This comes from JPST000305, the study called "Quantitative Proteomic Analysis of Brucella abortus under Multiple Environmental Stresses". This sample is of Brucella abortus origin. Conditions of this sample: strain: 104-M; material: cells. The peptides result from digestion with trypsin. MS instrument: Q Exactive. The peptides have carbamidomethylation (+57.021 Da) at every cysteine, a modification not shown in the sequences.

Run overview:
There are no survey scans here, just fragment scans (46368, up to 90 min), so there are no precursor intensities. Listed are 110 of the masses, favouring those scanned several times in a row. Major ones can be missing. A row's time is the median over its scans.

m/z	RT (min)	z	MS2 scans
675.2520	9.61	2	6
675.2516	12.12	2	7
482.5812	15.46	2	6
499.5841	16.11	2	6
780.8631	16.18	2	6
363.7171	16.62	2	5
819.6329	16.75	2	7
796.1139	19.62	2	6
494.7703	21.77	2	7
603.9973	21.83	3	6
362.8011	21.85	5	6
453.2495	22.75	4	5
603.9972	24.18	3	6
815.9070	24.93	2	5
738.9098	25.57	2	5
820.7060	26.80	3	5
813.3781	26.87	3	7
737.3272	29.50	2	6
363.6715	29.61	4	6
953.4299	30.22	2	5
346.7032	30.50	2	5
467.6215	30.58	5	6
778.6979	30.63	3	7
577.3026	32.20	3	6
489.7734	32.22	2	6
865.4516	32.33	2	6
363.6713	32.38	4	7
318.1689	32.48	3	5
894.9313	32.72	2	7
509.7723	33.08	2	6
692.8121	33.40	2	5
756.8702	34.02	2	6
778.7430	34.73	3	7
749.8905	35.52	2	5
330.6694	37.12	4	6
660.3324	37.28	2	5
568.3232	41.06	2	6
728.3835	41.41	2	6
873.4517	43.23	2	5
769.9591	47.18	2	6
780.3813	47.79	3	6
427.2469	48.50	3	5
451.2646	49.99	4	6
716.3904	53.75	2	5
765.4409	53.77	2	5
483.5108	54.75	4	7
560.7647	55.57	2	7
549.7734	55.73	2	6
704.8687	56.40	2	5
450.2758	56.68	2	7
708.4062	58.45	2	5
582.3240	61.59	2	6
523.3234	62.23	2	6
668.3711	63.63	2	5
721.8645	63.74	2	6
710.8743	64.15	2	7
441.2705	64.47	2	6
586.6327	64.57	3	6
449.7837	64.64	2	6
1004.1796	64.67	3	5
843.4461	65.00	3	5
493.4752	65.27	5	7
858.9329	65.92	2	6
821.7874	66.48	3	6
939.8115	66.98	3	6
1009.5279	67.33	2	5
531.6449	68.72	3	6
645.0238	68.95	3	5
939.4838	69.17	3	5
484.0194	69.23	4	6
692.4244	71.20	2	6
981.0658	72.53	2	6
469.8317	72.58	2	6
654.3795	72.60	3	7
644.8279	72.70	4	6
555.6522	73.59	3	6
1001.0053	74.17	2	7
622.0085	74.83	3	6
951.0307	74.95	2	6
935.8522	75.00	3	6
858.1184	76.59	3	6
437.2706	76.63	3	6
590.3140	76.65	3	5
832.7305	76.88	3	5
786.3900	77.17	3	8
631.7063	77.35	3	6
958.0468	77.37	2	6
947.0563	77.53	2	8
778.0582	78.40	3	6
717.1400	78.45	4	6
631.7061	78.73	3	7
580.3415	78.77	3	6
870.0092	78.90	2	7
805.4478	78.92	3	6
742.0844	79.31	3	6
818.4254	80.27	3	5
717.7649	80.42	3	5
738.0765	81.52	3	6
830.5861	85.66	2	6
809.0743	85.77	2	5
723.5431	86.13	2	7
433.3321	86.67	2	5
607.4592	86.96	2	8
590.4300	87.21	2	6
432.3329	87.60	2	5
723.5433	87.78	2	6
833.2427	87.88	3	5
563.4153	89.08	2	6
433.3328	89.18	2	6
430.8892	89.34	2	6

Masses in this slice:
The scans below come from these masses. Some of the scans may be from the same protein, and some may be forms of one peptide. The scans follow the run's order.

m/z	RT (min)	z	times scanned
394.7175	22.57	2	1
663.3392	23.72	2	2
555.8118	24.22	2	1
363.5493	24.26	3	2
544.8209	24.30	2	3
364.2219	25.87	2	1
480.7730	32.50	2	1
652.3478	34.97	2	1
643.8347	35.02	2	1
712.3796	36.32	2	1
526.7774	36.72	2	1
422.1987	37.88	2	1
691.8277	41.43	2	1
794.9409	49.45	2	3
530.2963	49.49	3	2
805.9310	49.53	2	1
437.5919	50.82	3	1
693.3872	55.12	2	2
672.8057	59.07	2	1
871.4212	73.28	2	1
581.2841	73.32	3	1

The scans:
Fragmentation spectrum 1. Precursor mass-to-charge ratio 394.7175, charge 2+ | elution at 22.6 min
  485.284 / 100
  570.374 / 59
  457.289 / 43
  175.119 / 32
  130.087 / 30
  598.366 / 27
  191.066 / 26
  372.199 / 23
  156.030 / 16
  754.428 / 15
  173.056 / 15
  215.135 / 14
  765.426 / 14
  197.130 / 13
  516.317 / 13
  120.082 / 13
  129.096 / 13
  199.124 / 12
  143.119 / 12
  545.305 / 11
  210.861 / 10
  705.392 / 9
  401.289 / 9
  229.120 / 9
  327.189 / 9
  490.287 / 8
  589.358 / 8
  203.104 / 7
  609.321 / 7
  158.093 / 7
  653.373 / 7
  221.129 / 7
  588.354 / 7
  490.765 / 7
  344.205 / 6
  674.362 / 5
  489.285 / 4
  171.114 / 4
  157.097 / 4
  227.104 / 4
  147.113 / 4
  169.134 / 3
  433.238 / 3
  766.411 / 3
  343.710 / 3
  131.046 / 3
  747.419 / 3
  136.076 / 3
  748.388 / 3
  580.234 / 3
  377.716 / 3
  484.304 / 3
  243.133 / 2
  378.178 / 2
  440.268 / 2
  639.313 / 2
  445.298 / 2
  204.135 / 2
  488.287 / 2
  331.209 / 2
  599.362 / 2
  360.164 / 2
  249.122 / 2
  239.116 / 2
Peaks accounted for: y2-18 = 173.056, y2 = 191.066, a4 = 344.205, b4 = 372.199, a5 = 457.289, b5 = 485.284, a6 = 570.374, b6 = 598.366
Best candidate: RSGALIDG
Match probability: 35%

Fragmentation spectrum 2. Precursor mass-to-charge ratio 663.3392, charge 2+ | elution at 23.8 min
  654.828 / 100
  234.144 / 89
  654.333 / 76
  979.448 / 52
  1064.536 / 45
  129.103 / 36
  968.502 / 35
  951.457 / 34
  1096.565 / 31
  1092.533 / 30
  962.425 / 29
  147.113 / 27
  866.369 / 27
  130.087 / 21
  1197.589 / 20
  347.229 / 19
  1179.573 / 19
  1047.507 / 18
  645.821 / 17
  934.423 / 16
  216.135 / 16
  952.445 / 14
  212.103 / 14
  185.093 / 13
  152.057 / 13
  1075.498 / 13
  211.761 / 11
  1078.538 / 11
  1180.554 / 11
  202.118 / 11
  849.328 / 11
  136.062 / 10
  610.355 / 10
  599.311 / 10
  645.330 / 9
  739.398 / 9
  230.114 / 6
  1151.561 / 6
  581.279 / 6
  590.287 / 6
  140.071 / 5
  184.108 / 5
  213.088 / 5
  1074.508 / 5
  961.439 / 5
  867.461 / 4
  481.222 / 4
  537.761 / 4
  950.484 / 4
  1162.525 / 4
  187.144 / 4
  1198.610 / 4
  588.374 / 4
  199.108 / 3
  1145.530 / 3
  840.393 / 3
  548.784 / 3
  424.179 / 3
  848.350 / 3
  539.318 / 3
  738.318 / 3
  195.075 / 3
Peaks accounted for: y1-18 = 129.103, y1-17 = 130.087, y1 = 147.113, a2 = 202.118, b2-18 = 212.103, b2-17 = 213.088, y2-18 = 216.135, b2 = 230.114, y2 = 234.144, y3 = 347.229, y10^2 = 548.784, y6 = 588.374, y11^2 = 599.311, prec-18^2 = 654.333, prec-17^2 = 654.828, b6 = 738.318, y7 = 739.398, b8-18 = 848.350, b8-17 = 849.328, b8 = 866.369, y8 = 867.461, y9-18 = 950.484, a9 = 951.457, b9-18 = 961.439, b9-17 = 962.425, y9 = 968.502, b9 = 979.448, a10 = 1064.536, b10-18 = 1074.508, b10-17 = 1075.498, y10-18 = 1078.538, b10 = 1092.533, y10 = 1096.565, b11-17 = 1162.525, b11 = 1179.573
Best candidate: QTQTQEAGIISK plus a sodium ion in place of a proton (+21.982 Da), site not determined
Match probability: 90%

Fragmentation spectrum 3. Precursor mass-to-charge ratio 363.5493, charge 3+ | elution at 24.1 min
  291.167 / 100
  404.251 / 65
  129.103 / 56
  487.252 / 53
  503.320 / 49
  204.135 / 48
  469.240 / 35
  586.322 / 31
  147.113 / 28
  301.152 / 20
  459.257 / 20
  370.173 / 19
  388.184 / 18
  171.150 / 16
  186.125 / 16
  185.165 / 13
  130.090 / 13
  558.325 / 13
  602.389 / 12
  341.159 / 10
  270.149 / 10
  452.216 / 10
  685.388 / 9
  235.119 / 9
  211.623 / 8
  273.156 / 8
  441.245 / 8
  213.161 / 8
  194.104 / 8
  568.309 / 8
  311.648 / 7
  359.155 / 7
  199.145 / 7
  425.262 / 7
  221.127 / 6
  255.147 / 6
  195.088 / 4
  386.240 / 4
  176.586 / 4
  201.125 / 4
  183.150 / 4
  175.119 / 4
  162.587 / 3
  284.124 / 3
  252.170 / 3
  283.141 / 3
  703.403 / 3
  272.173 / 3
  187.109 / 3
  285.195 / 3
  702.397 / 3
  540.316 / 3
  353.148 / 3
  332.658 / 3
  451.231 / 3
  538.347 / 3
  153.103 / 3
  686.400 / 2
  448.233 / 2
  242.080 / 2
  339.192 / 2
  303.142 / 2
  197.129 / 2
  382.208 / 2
Peaks accounted for: y1-18 = 129.103, y1 = 147.113, internal VV-28 = 171.150, internal VL-28 = 185.165, b2 = 186.125, y2-17 = 187.109, internal VV = 199.145, internal LS = 201.125, y2 = 204.135, internal VL = 213.161, a3 = 273.156, b3-18 = 283.141, b3-17 = 284.124, y3 = 291.167, b3 = 301.152, internal GDSV = 359.155, b4-18 = 370.173, y4-18 = 386.240, b4 = 388.184, y4 = 404.251, a5 = 459.257, b5-18 = 469.240, b5 = 487.252, y5 = 503.320, a6 = 558.325, b6-18 = 568.309, b6 = 586.322, y6 = 602.389, b7 = 685.388
Best candidate: KGDSVVVLSGK
Match probability: 99%

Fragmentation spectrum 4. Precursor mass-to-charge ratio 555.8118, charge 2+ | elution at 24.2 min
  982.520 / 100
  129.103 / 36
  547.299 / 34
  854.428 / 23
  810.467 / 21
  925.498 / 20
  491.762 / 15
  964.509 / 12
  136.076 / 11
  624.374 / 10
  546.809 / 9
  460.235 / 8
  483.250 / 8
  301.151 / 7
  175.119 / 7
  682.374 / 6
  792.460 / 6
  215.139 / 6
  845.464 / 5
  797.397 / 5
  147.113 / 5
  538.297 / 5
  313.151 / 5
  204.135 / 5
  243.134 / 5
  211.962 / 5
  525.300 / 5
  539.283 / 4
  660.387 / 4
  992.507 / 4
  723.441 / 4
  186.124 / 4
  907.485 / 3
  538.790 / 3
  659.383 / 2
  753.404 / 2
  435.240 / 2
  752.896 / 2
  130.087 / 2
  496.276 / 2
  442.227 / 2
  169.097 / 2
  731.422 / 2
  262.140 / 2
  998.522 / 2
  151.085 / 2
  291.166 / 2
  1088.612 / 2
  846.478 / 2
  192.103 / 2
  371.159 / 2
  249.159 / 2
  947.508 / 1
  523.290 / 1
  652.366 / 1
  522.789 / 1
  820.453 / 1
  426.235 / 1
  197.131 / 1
Peaks accounted for: no assignments
Best candidate: unknown

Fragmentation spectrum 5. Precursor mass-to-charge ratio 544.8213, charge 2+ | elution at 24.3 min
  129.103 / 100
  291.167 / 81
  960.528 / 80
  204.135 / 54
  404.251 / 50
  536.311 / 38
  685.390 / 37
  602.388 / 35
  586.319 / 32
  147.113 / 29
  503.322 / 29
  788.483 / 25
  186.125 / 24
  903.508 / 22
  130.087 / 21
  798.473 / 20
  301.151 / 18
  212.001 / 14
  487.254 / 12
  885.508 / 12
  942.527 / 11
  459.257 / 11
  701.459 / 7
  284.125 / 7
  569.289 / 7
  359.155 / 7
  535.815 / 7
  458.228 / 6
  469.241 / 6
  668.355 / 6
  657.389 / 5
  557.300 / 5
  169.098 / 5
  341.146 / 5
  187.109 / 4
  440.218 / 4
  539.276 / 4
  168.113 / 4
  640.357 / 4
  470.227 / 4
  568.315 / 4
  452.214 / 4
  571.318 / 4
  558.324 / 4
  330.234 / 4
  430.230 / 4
The same neutral mass as scan 3, at another charge and at about the same time. The peaks in common include scan 3's b6, b7, y1, y2, y3, y4, y5 and y6.
Peaks accounted for: y1-18 = 129.103, y1-17 = 130.087, y1 = 147.113, b2-18 = 168.113, b2-17 = 169.098, b2 = 186.125, y2-17 = 187.109, y2 = 204.135, b3-17 = 284.125, y3 = 291.167, b3 = 301.151, internal GDSV = 359.155, y4 = 404.251, a5 = 459.257, b5-18 = 469.241, b5-17 = 470.227, b5 = 487.254, y5 = 503.322, prec-18^2 = 535.815, prec-17^2 = 536.311, a6 = 558.324, b6-18 = 568.315, b6-17 = 569.289, b6 = 586.319, y6 = 602.388, a7 = 657.389, b7-17 = 668.355, b7 = 685.390, y7 = 701.459, y8 = 788.483, b8 = 798.473, b9 = 885.508, y9 = 903.508, b10 = 942.527, y10 = 960.528
Best candidate: KGDSVVVLSGK
Match probability: 99%

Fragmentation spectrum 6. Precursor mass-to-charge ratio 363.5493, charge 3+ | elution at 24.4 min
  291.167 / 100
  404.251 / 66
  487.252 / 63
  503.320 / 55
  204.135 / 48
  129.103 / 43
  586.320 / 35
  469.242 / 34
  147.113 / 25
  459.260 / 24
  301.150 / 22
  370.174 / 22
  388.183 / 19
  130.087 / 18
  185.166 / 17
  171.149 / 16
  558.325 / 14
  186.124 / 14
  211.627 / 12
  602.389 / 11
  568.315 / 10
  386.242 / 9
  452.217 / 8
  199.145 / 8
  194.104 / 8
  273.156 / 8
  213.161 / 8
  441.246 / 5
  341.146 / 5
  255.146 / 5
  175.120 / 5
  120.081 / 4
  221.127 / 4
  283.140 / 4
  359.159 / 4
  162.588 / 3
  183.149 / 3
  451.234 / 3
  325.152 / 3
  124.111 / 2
The same precursor as scan 3 and at about the same time. Shared peaks include scan 3's b5, b6, y1, y2, y3, y4, y5 and y6.
Peaks accounted for: y1-18 = 129.103, y1-17 = 130.087, y1 = 147.113, internal VV-28 = 171.149, internal VL-28 = 185.166, b2 = 186.124, internal VV = 199.145, y2 = 204.135, internal VL = 213.161, a3 = 273.156, b3-18 = 283.140, y3 = 291.167, b3 = 301.150, internal GDSV = 359.159, b4-18 = 370.174, y4-18 = 386.242, b4 = 388.183, y4 = 404.251, a5 = 459.260, b5-18 = 469.242, b5 = 487.252, y5 = 503.320, a6 = 558.325, b6-18 = 568.315, b6 = 586.320, y6 = 602.389
Best candidate: KGDSVVVLSGK
Match probability: 99%

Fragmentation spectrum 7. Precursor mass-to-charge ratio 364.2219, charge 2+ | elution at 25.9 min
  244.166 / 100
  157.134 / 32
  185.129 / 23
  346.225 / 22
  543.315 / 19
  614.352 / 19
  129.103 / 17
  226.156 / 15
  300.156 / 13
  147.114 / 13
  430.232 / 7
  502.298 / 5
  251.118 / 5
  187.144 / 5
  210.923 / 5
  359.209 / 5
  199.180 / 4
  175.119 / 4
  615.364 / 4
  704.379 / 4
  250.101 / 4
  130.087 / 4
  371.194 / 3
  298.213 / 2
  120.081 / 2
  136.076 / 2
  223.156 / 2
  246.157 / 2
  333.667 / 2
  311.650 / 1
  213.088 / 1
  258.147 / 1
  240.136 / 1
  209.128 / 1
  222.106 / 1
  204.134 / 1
Peaks accounted for: y1-18 = 129.103, y1-17 = 130.087, y1 = 147.114, a2 = 157.134, b2 = 185.129, internal DP = 213.088, y2-18 = 226.156, y2 = 244.166, b3 = 298.213, internal IAD = 300.156, internal AIAD = 371.194, y4 = 430.232, y5 = 543.315, y6 = 614.352
Best candidate: LAIADPK
Match probability: 98%

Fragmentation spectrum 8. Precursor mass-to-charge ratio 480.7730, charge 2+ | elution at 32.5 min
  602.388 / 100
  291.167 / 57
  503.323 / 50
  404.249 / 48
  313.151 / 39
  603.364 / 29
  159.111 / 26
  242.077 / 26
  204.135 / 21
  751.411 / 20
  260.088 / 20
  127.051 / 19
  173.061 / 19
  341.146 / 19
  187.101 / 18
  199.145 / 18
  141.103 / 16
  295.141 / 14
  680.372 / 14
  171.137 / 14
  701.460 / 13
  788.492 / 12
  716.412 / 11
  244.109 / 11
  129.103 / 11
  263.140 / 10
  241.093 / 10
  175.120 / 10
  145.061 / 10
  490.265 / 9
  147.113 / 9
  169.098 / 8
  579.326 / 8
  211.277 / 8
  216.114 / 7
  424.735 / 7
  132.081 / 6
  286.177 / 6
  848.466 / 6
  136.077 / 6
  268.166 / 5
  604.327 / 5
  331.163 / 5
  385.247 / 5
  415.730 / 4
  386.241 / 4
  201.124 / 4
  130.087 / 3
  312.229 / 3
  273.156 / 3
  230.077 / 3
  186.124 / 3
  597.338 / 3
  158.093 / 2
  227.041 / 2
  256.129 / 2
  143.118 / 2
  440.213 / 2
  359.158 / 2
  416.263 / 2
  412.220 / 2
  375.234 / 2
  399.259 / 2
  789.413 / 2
Relative to scan 3, this peptide measures about 128.09 Da lighter. Recurring here: scan 3's y1, y2, y3, y4, y5 and y6. Shifted by that mass: scan 3's b4 to 260.088 (b3 here), b5 to 359.158 (b4 here).
Peaks accounted for: y1-18 = 129.103, y1-17 = 130.087, a2 = 145.061, y1 = 147.113, y2-18 = 186.124, internal VV = 199.145, internal LS = 201.124, y2 = 204.135, b3-18 = 242.077, b3 = 260.088, internal SVV-18 = 268.166, y3-18 = 273.156, internal SVV = 286.177, y3 = 291.167, internal VVL = 312.229, a4 = 331.163, b4-18 = 341.146, b4 = 359.158, internal SVVV = 385.247, y4-18 = 386.241, internal VVLS = 399.259, y4 = 404.249, b5-18 = 440.213, y5 = 503.323, y6 = 602.388, y7 = 701.460, y8 = 788.492
Best candidate: GDSVVVLSGK
Match probability: 99%
Probably mixed in: DGGELDLSR/2 at m/z 481.23, with y1 = 175.120, b3 = 230.077, y3 = 375.234, y4 = 490.265, y7 = 789.413

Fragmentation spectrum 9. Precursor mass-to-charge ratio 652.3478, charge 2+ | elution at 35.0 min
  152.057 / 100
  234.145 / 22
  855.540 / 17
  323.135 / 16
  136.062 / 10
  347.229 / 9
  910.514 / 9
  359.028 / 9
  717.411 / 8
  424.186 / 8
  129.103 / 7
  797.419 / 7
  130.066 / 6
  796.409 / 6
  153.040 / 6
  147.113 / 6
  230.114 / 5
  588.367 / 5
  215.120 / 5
Compared with scan 2, this peptide measures about 21.98 Da lighter. Recurring here: that scan's b2, y1, y2, y3 and y6. Moved by the same mass: scan 2's y7 to 717.411.
Peaks accounted for: y1-18 = 129.103, y1 = 147.113, b2 = 230.114, y2 = 234.145, y3 = 347.229, y6 = 588.367, y7 = 717.411
Best candidate: QTQTQEAGIISK
Match probability: 99%

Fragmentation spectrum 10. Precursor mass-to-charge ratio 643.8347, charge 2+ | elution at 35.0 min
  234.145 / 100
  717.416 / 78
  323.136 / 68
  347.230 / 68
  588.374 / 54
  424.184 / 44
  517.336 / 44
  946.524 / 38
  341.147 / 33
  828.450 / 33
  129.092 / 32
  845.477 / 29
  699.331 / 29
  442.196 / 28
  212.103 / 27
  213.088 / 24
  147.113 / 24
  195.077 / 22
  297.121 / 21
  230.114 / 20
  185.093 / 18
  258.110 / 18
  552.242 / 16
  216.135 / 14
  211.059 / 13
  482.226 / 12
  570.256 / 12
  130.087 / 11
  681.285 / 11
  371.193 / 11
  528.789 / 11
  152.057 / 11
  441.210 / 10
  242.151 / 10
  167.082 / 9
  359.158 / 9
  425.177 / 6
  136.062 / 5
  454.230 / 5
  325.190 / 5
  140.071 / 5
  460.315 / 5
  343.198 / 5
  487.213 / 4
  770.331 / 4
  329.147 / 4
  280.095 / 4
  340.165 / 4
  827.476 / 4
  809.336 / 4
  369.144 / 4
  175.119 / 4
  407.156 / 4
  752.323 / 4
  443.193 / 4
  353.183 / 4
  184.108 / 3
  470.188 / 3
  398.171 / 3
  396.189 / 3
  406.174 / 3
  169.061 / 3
Relative to scan 9, the neutral mass is about 17.03 Da lighter. Recurring here: scan 9's y1, y2, y3, y6 and y7. Shifted by that mass: scan 9's b2 to 213.088.
Peaks accounted for: y1-17 = 130.087, y1 = 147.113, a2 = 185.093, b2-18 = 195.077, internal TQ-18 = 212.103, b2 = 213.088, y2-18 = 216.135, internal TQ = 230.114, y2 = 234.145, internal AGI = 242.151, internal QE = 258.110, b3-18 = 323.136, internal QEA = 329.147, b3 = 341.147, y3 = 347.230, internal TQE = 359.158, internal EAGI = 371.193, b4-18 = 424.184, b4 = 442.196, y4 = 460.315, internal QTQE = 487.213, y5 = 517.336, y10-18^2 = 528.789, b5-18 = 552.242, b5 = 570.256, y6 = 588.374, b6-18 = 681.285, y7 = 717.416, b7-18 = 752.323, b7 = 770.331, y8-17 = 828.450, y8 = 845.477, y9 = 946.524
Best candidate: [Gln->pyro-Glu]-QTQTQEAGIISK
Match probability: 99%

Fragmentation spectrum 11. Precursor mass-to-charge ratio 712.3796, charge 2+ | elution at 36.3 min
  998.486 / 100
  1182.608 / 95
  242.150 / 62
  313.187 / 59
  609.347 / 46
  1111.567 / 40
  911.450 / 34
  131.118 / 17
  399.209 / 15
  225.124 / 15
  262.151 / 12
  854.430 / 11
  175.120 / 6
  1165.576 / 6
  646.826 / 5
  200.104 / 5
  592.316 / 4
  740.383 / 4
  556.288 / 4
Peaks accounted for: y1 = 175.120, internal QA = 200.104, b2-17 = 225.124, b2 = 242.150, y2 = 262.151, b3 = 313.187, y3 = 399.209, y10^2 = 556.288, y5-17 = 592.316, y5 = 609.347, y12-18^2 = 646.826, y6 = 740.383, y7 = 854.430, y8 = 911.450, y9 = 998.486, y10 = 1111.567, y11-17 = 1165.576, y11 = 1182.608
Best candidate: IQALSGNMPIHSR
Match probability: 99%

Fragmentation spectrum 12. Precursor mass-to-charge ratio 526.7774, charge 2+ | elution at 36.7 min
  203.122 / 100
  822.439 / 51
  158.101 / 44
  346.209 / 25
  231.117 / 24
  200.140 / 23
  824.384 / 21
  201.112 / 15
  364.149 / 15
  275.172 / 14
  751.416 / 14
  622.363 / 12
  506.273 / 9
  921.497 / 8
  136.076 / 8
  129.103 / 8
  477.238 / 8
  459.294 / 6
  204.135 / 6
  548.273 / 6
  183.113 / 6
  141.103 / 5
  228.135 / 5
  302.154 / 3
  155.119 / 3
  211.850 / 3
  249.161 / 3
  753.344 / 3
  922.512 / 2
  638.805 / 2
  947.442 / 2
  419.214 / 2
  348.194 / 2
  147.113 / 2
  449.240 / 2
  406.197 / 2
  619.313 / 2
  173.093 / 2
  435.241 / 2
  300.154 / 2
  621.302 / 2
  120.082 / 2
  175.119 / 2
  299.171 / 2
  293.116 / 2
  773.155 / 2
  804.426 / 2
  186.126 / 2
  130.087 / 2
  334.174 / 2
Peaks accounted for: y1-18 = 129.103, y1-17 = 130.087, imm. Y = 136.076, y1 = 147.113, y2-18 = 186.126, a2 = 203.122, y2 = 204.135, b2 = 231.117, y3 = 275.172, internal EY = 293.116, internal VAE = 300.154, b3 = 302.154, y4 = 346.209, internal YIA = 348.194, internal AEY = 364.149, internal EYI = 406.197, y5 = 459.294, internal AEYI = 477.238, y6 = 622.363, y8-18 = 804.426, y8 = 822.439, y9 = 921.497
Best candidate: MVAEYIAAGK
Match probability: 99%

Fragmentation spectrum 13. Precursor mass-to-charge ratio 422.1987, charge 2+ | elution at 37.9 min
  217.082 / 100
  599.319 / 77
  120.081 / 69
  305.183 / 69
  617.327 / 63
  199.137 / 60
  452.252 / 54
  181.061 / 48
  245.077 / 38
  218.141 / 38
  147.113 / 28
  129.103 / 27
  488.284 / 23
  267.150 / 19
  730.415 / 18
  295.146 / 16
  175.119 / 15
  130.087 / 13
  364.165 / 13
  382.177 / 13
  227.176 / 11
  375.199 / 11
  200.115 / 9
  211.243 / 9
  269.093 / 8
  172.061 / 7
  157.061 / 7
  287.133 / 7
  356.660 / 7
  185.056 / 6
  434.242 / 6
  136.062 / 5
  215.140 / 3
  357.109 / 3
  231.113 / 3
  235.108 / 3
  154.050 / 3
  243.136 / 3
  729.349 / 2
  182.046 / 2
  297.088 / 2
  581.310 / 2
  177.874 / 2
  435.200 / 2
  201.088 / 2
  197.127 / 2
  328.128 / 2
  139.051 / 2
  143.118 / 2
Peaks accounted for: imm. F = 120.081, y1-18 = 129.103, y1-17 = 130.087, y1 = 147.113, a2 = 217.082, internal FS = 235.108, b2 = 245.077, internal FF-28 = 267.150, internal FF = 295.146, y3 = 305.183, internal FFS-18 = 364.165, internal FFS = 382.177, y4-18 = 434.242, y4 = 452.252, y5-18 = 581.310, y5 = 599.319
Best candidate: DEFFSAK
Match probability: 95%
Probably mixed in: LLEIAER/2 at m/z 422.25, with y1 = 175.119, b2 = 227.176, y3 = 375.199, y4 = 488.284, y5 = 617.327, y6 = 730.415

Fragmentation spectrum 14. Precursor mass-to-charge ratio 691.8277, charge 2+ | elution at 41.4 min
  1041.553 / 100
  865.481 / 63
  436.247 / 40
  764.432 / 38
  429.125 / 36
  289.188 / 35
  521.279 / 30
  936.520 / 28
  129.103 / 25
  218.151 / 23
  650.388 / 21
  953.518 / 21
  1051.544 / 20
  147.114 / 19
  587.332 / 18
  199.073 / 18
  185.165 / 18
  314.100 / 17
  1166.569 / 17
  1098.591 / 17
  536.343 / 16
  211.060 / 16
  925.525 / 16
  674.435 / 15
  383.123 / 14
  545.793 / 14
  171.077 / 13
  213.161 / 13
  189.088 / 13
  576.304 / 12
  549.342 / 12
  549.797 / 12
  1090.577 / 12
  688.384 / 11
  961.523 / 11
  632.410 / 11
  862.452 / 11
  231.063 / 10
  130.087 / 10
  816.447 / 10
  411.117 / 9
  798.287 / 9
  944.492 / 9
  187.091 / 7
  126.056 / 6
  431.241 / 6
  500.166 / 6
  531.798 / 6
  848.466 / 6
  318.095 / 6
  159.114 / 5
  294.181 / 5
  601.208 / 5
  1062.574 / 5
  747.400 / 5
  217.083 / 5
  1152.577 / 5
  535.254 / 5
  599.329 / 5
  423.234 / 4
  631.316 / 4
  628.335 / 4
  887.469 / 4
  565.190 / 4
Peaks accounted for: y1-18 = 129.103, y1-17 = 130.087, y1 = 147.114, a2 = 189.088, b2-18 = 199.073, b2 = 217.083, y2 = 218.151, internal DD = 231.063, y3 = 289.188, b3-18 = 314.100, internal SDD = 318.095, b4-18 = 429.125, b5-18 = 500.166, y5 = 549.342, b6-18 = 601.208, y6 = 650.388, y7-17 = 747.400, y7 = 764.432, y8 = 865.481, y9 = 936.520, y10 = 1051.544, y11 = 1166.569
Best candidate: ESDDATNTLFAAK
Match probability: 99%
Probably mixed in: VLQPGAQTPMLAR/2 at m/z 691.39, with b2 = 213.161, y5 = 587.332, y6 = 688.384, y7 = 816.447, y10 = 1041.553

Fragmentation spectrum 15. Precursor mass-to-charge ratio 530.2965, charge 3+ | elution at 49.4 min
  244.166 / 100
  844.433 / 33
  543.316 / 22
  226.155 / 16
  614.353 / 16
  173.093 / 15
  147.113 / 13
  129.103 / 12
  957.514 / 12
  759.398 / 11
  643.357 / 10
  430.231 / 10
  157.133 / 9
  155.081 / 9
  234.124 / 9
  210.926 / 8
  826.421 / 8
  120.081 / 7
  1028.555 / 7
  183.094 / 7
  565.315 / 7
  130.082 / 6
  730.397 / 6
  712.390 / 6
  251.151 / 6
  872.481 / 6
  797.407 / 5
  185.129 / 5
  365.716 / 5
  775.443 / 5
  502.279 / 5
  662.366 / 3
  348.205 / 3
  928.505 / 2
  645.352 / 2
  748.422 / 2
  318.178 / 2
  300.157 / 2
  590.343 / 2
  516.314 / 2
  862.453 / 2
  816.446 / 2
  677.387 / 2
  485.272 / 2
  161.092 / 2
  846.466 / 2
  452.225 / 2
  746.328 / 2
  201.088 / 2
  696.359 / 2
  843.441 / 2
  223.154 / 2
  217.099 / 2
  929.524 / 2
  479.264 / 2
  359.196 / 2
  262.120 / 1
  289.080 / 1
Against scan 7, this peptide measures about 861.44 Da heavier. Recurring here: scan 7's y1, y2, y4, y5 and y6.
Peaks accounted for: y1-18 = 129.103, y1 = 147.113, internal LA-28 = 157.133, a2 = 173.093, internal LA = 185.129, b2 = 201.088, internal IH-28 = 223.154, y2-18 = 226.155, y2 = 244.166, internal IH = 251.151, internal IAD = 300.157, internal PIH = 348.205, y3 = 359.196, y4 = 430.231, internal HLSN = 452.225, b9-18^2 = 479.264, y5 = 543.316, y6 = 614.353, b6-18 = 643.357, internal PIHLSN = 662.366, b7-18 = 730.397, b8-18 = 844.433, y9 = 928.505, b9-18 = 957.514, b10-18 = 1028.555
Best candidate: EAPIHLSNLAIADPK
Match probability: 99%
Probably mixed in: KDGAIINMASVASSVK/3 at m/z 530.96, with b5 = 485.272, y7 = 677.387, y8 = 748.422, b8 = 843.441

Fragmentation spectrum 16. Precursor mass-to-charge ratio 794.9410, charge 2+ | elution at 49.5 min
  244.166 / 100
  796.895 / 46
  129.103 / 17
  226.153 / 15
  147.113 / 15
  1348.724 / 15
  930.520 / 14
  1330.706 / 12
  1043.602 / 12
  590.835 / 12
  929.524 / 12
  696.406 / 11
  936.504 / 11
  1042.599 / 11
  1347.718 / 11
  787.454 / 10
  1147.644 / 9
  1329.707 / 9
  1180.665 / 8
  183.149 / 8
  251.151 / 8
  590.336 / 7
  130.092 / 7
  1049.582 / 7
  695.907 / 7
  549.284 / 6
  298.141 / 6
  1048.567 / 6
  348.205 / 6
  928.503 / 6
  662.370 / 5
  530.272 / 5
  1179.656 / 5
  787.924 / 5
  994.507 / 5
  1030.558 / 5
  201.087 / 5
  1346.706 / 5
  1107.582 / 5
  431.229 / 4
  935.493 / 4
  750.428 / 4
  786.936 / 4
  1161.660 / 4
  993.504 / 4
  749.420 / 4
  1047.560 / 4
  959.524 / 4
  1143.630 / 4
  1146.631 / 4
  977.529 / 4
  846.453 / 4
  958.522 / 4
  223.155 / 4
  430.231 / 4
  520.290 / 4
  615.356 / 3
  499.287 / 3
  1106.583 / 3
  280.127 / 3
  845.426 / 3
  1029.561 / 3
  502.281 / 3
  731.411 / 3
Same neutral mass as scan 15, at another charge and at about the same time. Recurring here: scan 15's b2, y1, y2 and y4.
Peaks accounted for: y1-18 = 129.103, y1 = 147.113, b2 = 201.087, y2 = 244.166, b3-18 = 280.127, b3 = 298.141, internal PIH = 348.205, y4 = 430.231, b5-18 = 530.272, b8-17 = 845.426
Best candidate: EAPIHLSNLAIADPK
Match probability: 90%

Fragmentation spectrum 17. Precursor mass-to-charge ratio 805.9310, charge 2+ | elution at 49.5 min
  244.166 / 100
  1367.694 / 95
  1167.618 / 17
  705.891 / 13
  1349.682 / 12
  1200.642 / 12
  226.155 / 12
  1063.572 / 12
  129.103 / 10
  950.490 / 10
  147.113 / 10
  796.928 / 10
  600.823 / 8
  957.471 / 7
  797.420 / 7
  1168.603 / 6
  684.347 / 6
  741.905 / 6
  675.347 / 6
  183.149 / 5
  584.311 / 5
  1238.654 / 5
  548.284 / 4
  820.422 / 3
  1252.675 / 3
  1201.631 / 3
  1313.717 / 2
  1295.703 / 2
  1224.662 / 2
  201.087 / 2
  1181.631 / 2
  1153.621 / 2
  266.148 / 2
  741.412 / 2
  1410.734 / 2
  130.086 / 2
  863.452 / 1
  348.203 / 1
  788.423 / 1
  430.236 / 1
Peaks accounted for: no assignments
Best candidate: no reliable match

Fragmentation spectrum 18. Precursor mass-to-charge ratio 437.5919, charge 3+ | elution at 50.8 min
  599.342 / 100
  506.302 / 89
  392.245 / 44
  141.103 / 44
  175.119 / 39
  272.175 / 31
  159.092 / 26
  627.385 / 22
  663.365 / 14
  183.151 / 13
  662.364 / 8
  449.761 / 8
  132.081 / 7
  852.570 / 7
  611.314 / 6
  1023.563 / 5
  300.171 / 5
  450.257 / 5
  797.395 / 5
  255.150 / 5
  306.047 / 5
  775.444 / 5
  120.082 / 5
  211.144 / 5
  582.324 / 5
Peaks accounted for: imm. W = 159.092, y1 = 175.119, a2 = 272.175, b2 = 300.171, y6^2 = 392.245, y7^2 = 449.761, y8^2 = 506.302, y9^2 = 599.342, y5 = 627.385, b8 = 1023.563
Best candidate: IWLDRPEIIR
Match probability: 99%

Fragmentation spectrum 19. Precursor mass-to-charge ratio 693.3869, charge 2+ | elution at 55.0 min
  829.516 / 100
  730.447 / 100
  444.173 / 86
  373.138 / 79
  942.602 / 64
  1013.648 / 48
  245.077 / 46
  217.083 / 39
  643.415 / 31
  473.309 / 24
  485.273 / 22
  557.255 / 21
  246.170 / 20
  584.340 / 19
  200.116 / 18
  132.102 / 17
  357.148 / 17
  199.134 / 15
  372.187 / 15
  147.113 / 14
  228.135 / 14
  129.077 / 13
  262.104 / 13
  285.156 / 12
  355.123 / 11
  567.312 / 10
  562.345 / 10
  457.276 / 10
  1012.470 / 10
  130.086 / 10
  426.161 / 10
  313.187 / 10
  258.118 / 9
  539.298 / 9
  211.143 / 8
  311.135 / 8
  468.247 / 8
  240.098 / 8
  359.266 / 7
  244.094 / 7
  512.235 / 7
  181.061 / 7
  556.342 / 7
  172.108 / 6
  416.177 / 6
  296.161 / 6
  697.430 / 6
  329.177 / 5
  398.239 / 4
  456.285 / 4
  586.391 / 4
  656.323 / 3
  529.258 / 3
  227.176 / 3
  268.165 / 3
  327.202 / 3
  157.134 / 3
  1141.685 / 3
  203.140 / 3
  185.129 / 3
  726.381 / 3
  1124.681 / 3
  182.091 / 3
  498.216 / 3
Peaks accounted for: y1-17 = 130.086, y1 = 147.113, internal AL-28 = 157.134, internal AL = 185.129, a2 = 217.083, internal IN = 228.135, b2 = 245.077, internal GIN = 285.156, internal QAL = 313.187, internal NIV = 327.202, b3-18 = 355.123, y3 = 359.266, internal SGIN = 372.187, b3 = 373.138, internal GINI = 398.239, a4 = 416.177, b4-18 = 426.161, b4 = 444.173, y4-17 = 456.285, y4 = 473.309, b5 = 557.255, y11-18^2 = 562.345, y5 = 586.391, y6 = 643.415, b6 = 656.323, y7 = 730.447, y8 = 829.516, y9 = 942.602
Best candidate: DEQALVSGINIVK
Match probability: 99%

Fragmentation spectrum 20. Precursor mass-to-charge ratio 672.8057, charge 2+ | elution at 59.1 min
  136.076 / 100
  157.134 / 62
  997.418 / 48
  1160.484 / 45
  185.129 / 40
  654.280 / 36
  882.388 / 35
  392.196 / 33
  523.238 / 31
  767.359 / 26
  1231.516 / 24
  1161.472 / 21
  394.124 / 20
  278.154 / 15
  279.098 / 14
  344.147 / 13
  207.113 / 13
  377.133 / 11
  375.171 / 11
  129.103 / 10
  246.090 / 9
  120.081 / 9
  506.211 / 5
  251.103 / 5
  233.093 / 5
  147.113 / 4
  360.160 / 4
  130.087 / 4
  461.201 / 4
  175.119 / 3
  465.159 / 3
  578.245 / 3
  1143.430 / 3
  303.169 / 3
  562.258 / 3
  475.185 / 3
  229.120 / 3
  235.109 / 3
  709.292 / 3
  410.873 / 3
Peaks accounted for: y1-18 = 129.103, y1-17 = 130.087, imm. Y = 136.076, y1 = 147.113, a2 = 157.134, b2 = 185.129, internal AY-28 = 207.113, internal DL = 229.120, internal AY = 235.109, internal MN = 246.090, internal YD-28 = 251.103, y2 = 278.154, internal YD = 279.098, internal DDL = 344.147, internal DLM = 360.160, y3-17 = 375.171, internal MMN = 377.133, y3 = 392.196, internal YDD = 394.124, internal AYDD = 465.159, internal DDLM = 475.185, y4-17 = 506.211, y4 = 523.238, b5 = 578.245, y5 = 654.280, y6 = 767.359, y7 = 882.388, y8 = 997.418, y9 = 1160.484, y10 = 1231.516
Best candidate: LAYDDLMMNMK
Match probability: 99%

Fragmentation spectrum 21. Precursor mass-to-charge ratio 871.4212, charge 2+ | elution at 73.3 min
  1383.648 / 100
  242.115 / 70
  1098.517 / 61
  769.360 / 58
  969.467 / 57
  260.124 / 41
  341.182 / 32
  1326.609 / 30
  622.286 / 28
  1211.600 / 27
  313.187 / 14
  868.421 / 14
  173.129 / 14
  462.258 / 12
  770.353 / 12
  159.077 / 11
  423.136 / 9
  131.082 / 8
Peaks accounted for: a2 = 131.082, b2 = 159.077, b3-18 = 242.115, b3 = 260.124, b4-18 = 341.182, internal FCD = 423.136, y4 = 462.258, y5 = 622.286, y6 = 769.360, y7 = 868.421, y8 = 969.467, y9 = 1098.517, y10 = 1211.600, y11 = 1326.609, y12 = 1383.648
Best candidate: SATVGDLETVFCDLSK
Match probability: 99%

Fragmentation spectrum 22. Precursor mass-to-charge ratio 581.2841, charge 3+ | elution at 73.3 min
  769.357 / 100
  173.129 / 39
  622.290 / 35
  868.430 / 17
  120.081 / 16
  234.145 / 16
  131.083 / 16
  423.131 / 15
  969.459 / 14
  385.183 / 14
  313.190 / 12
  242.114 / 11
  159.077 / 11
Same neutral mass as scan 21, in a different charge state and at about the same time. Shared peaks include that scan's b2, y5, y6, y7 and y8.
Peaks accounted for: imm. F = 120.081, a2 = 131.083, b2 = 159.077, y2 = 234.145, b3-18 = 242.114, y6^2 = 385.183, y5 = 622.290, y6 = 769.357, y7 = 868.430, y8 = 969.459
Best candidate: SATVGDLETVFCDLSK
Match probability: 90%

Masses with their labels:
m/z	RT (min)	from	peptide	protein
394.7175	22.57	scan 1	RSGALIDG (only a guess)	rplX, if the peptide is right
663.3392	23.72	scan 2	QTQTQEAGIISK with a sodium ion in place of a proton (+21.982 Da); the site is not settled	rplX
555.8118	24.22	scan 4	unassigned	-
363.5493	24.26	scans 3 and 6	KGDSVVVLSGK	rplX
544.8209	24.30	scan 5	KGDSVVVLSGK	rplX
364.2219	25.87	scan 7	LAIADPK	rplX
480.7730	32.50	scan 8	GDSVVVLSGK	rplX
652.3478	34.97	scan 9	QTQTQEAGIISK	rplX
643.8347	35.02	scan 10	[Gln->pyro-Glu]-QTQTQEAGIISK	rplX
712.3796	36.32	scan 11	IQALSGNMPIHSR	N-acetyltransferase domain-containing protein (Q578X3)
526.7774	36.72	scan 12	MVAEYIAAGK	N-acetyltransferase domain-containing protein (Q578X3)
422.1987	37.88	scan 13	DEFFSAK	N-acetyltransferase domain-containing protein (Q578X3)
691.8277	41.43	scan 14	ESDDATNTLFAAK	N-acetyltransferase domain-containing protein (Q578X3)
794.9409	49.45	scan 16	EAPIHLSNLAIADPK	rplX
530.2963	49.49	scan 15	EAPIHLSNLAIADPK	rplX
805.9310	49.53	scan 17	unassigned	-
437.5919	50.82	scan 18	IWLDRPEIIR	N-acetyltransferase domain-containing protein (Q578X3)
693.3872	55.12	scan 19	DEQALVSGINIVK	rplX
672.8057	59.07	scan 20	LAYDDLMMNMK	N-acetyltransferase domain-containing protein (Q578X3)
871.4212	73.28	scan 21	SATVGDLETVFCDLSK	N-acetyltransferase domain-containing protein (Q578X3)
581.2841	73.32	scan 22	SATVGDLETVFCDLSK	N-acetyltransferase domain-containing protein (Q578X3)

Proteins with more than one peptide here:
- Scans 2, 3, 5, 6, 7, 8, 9, 10, 15, 16 and 19: 6 peptides of Large ribosomal subunit protein uL24 (rplX, Q57CR9). These scans cover residues 6-16, 31-43 and 48-74 of its 103 residues. Scan 1 may belong here too.
- Scans 11, 12, 13, 14, 18, 20, 21 and 22: 7 peptides of N-acetyltransferase domain-containing protein (BruAb2_0382, Q578X3). These scans cover residues 5-20, 22-31, 35-45, 66-85 and 97-119 of its 148 residues.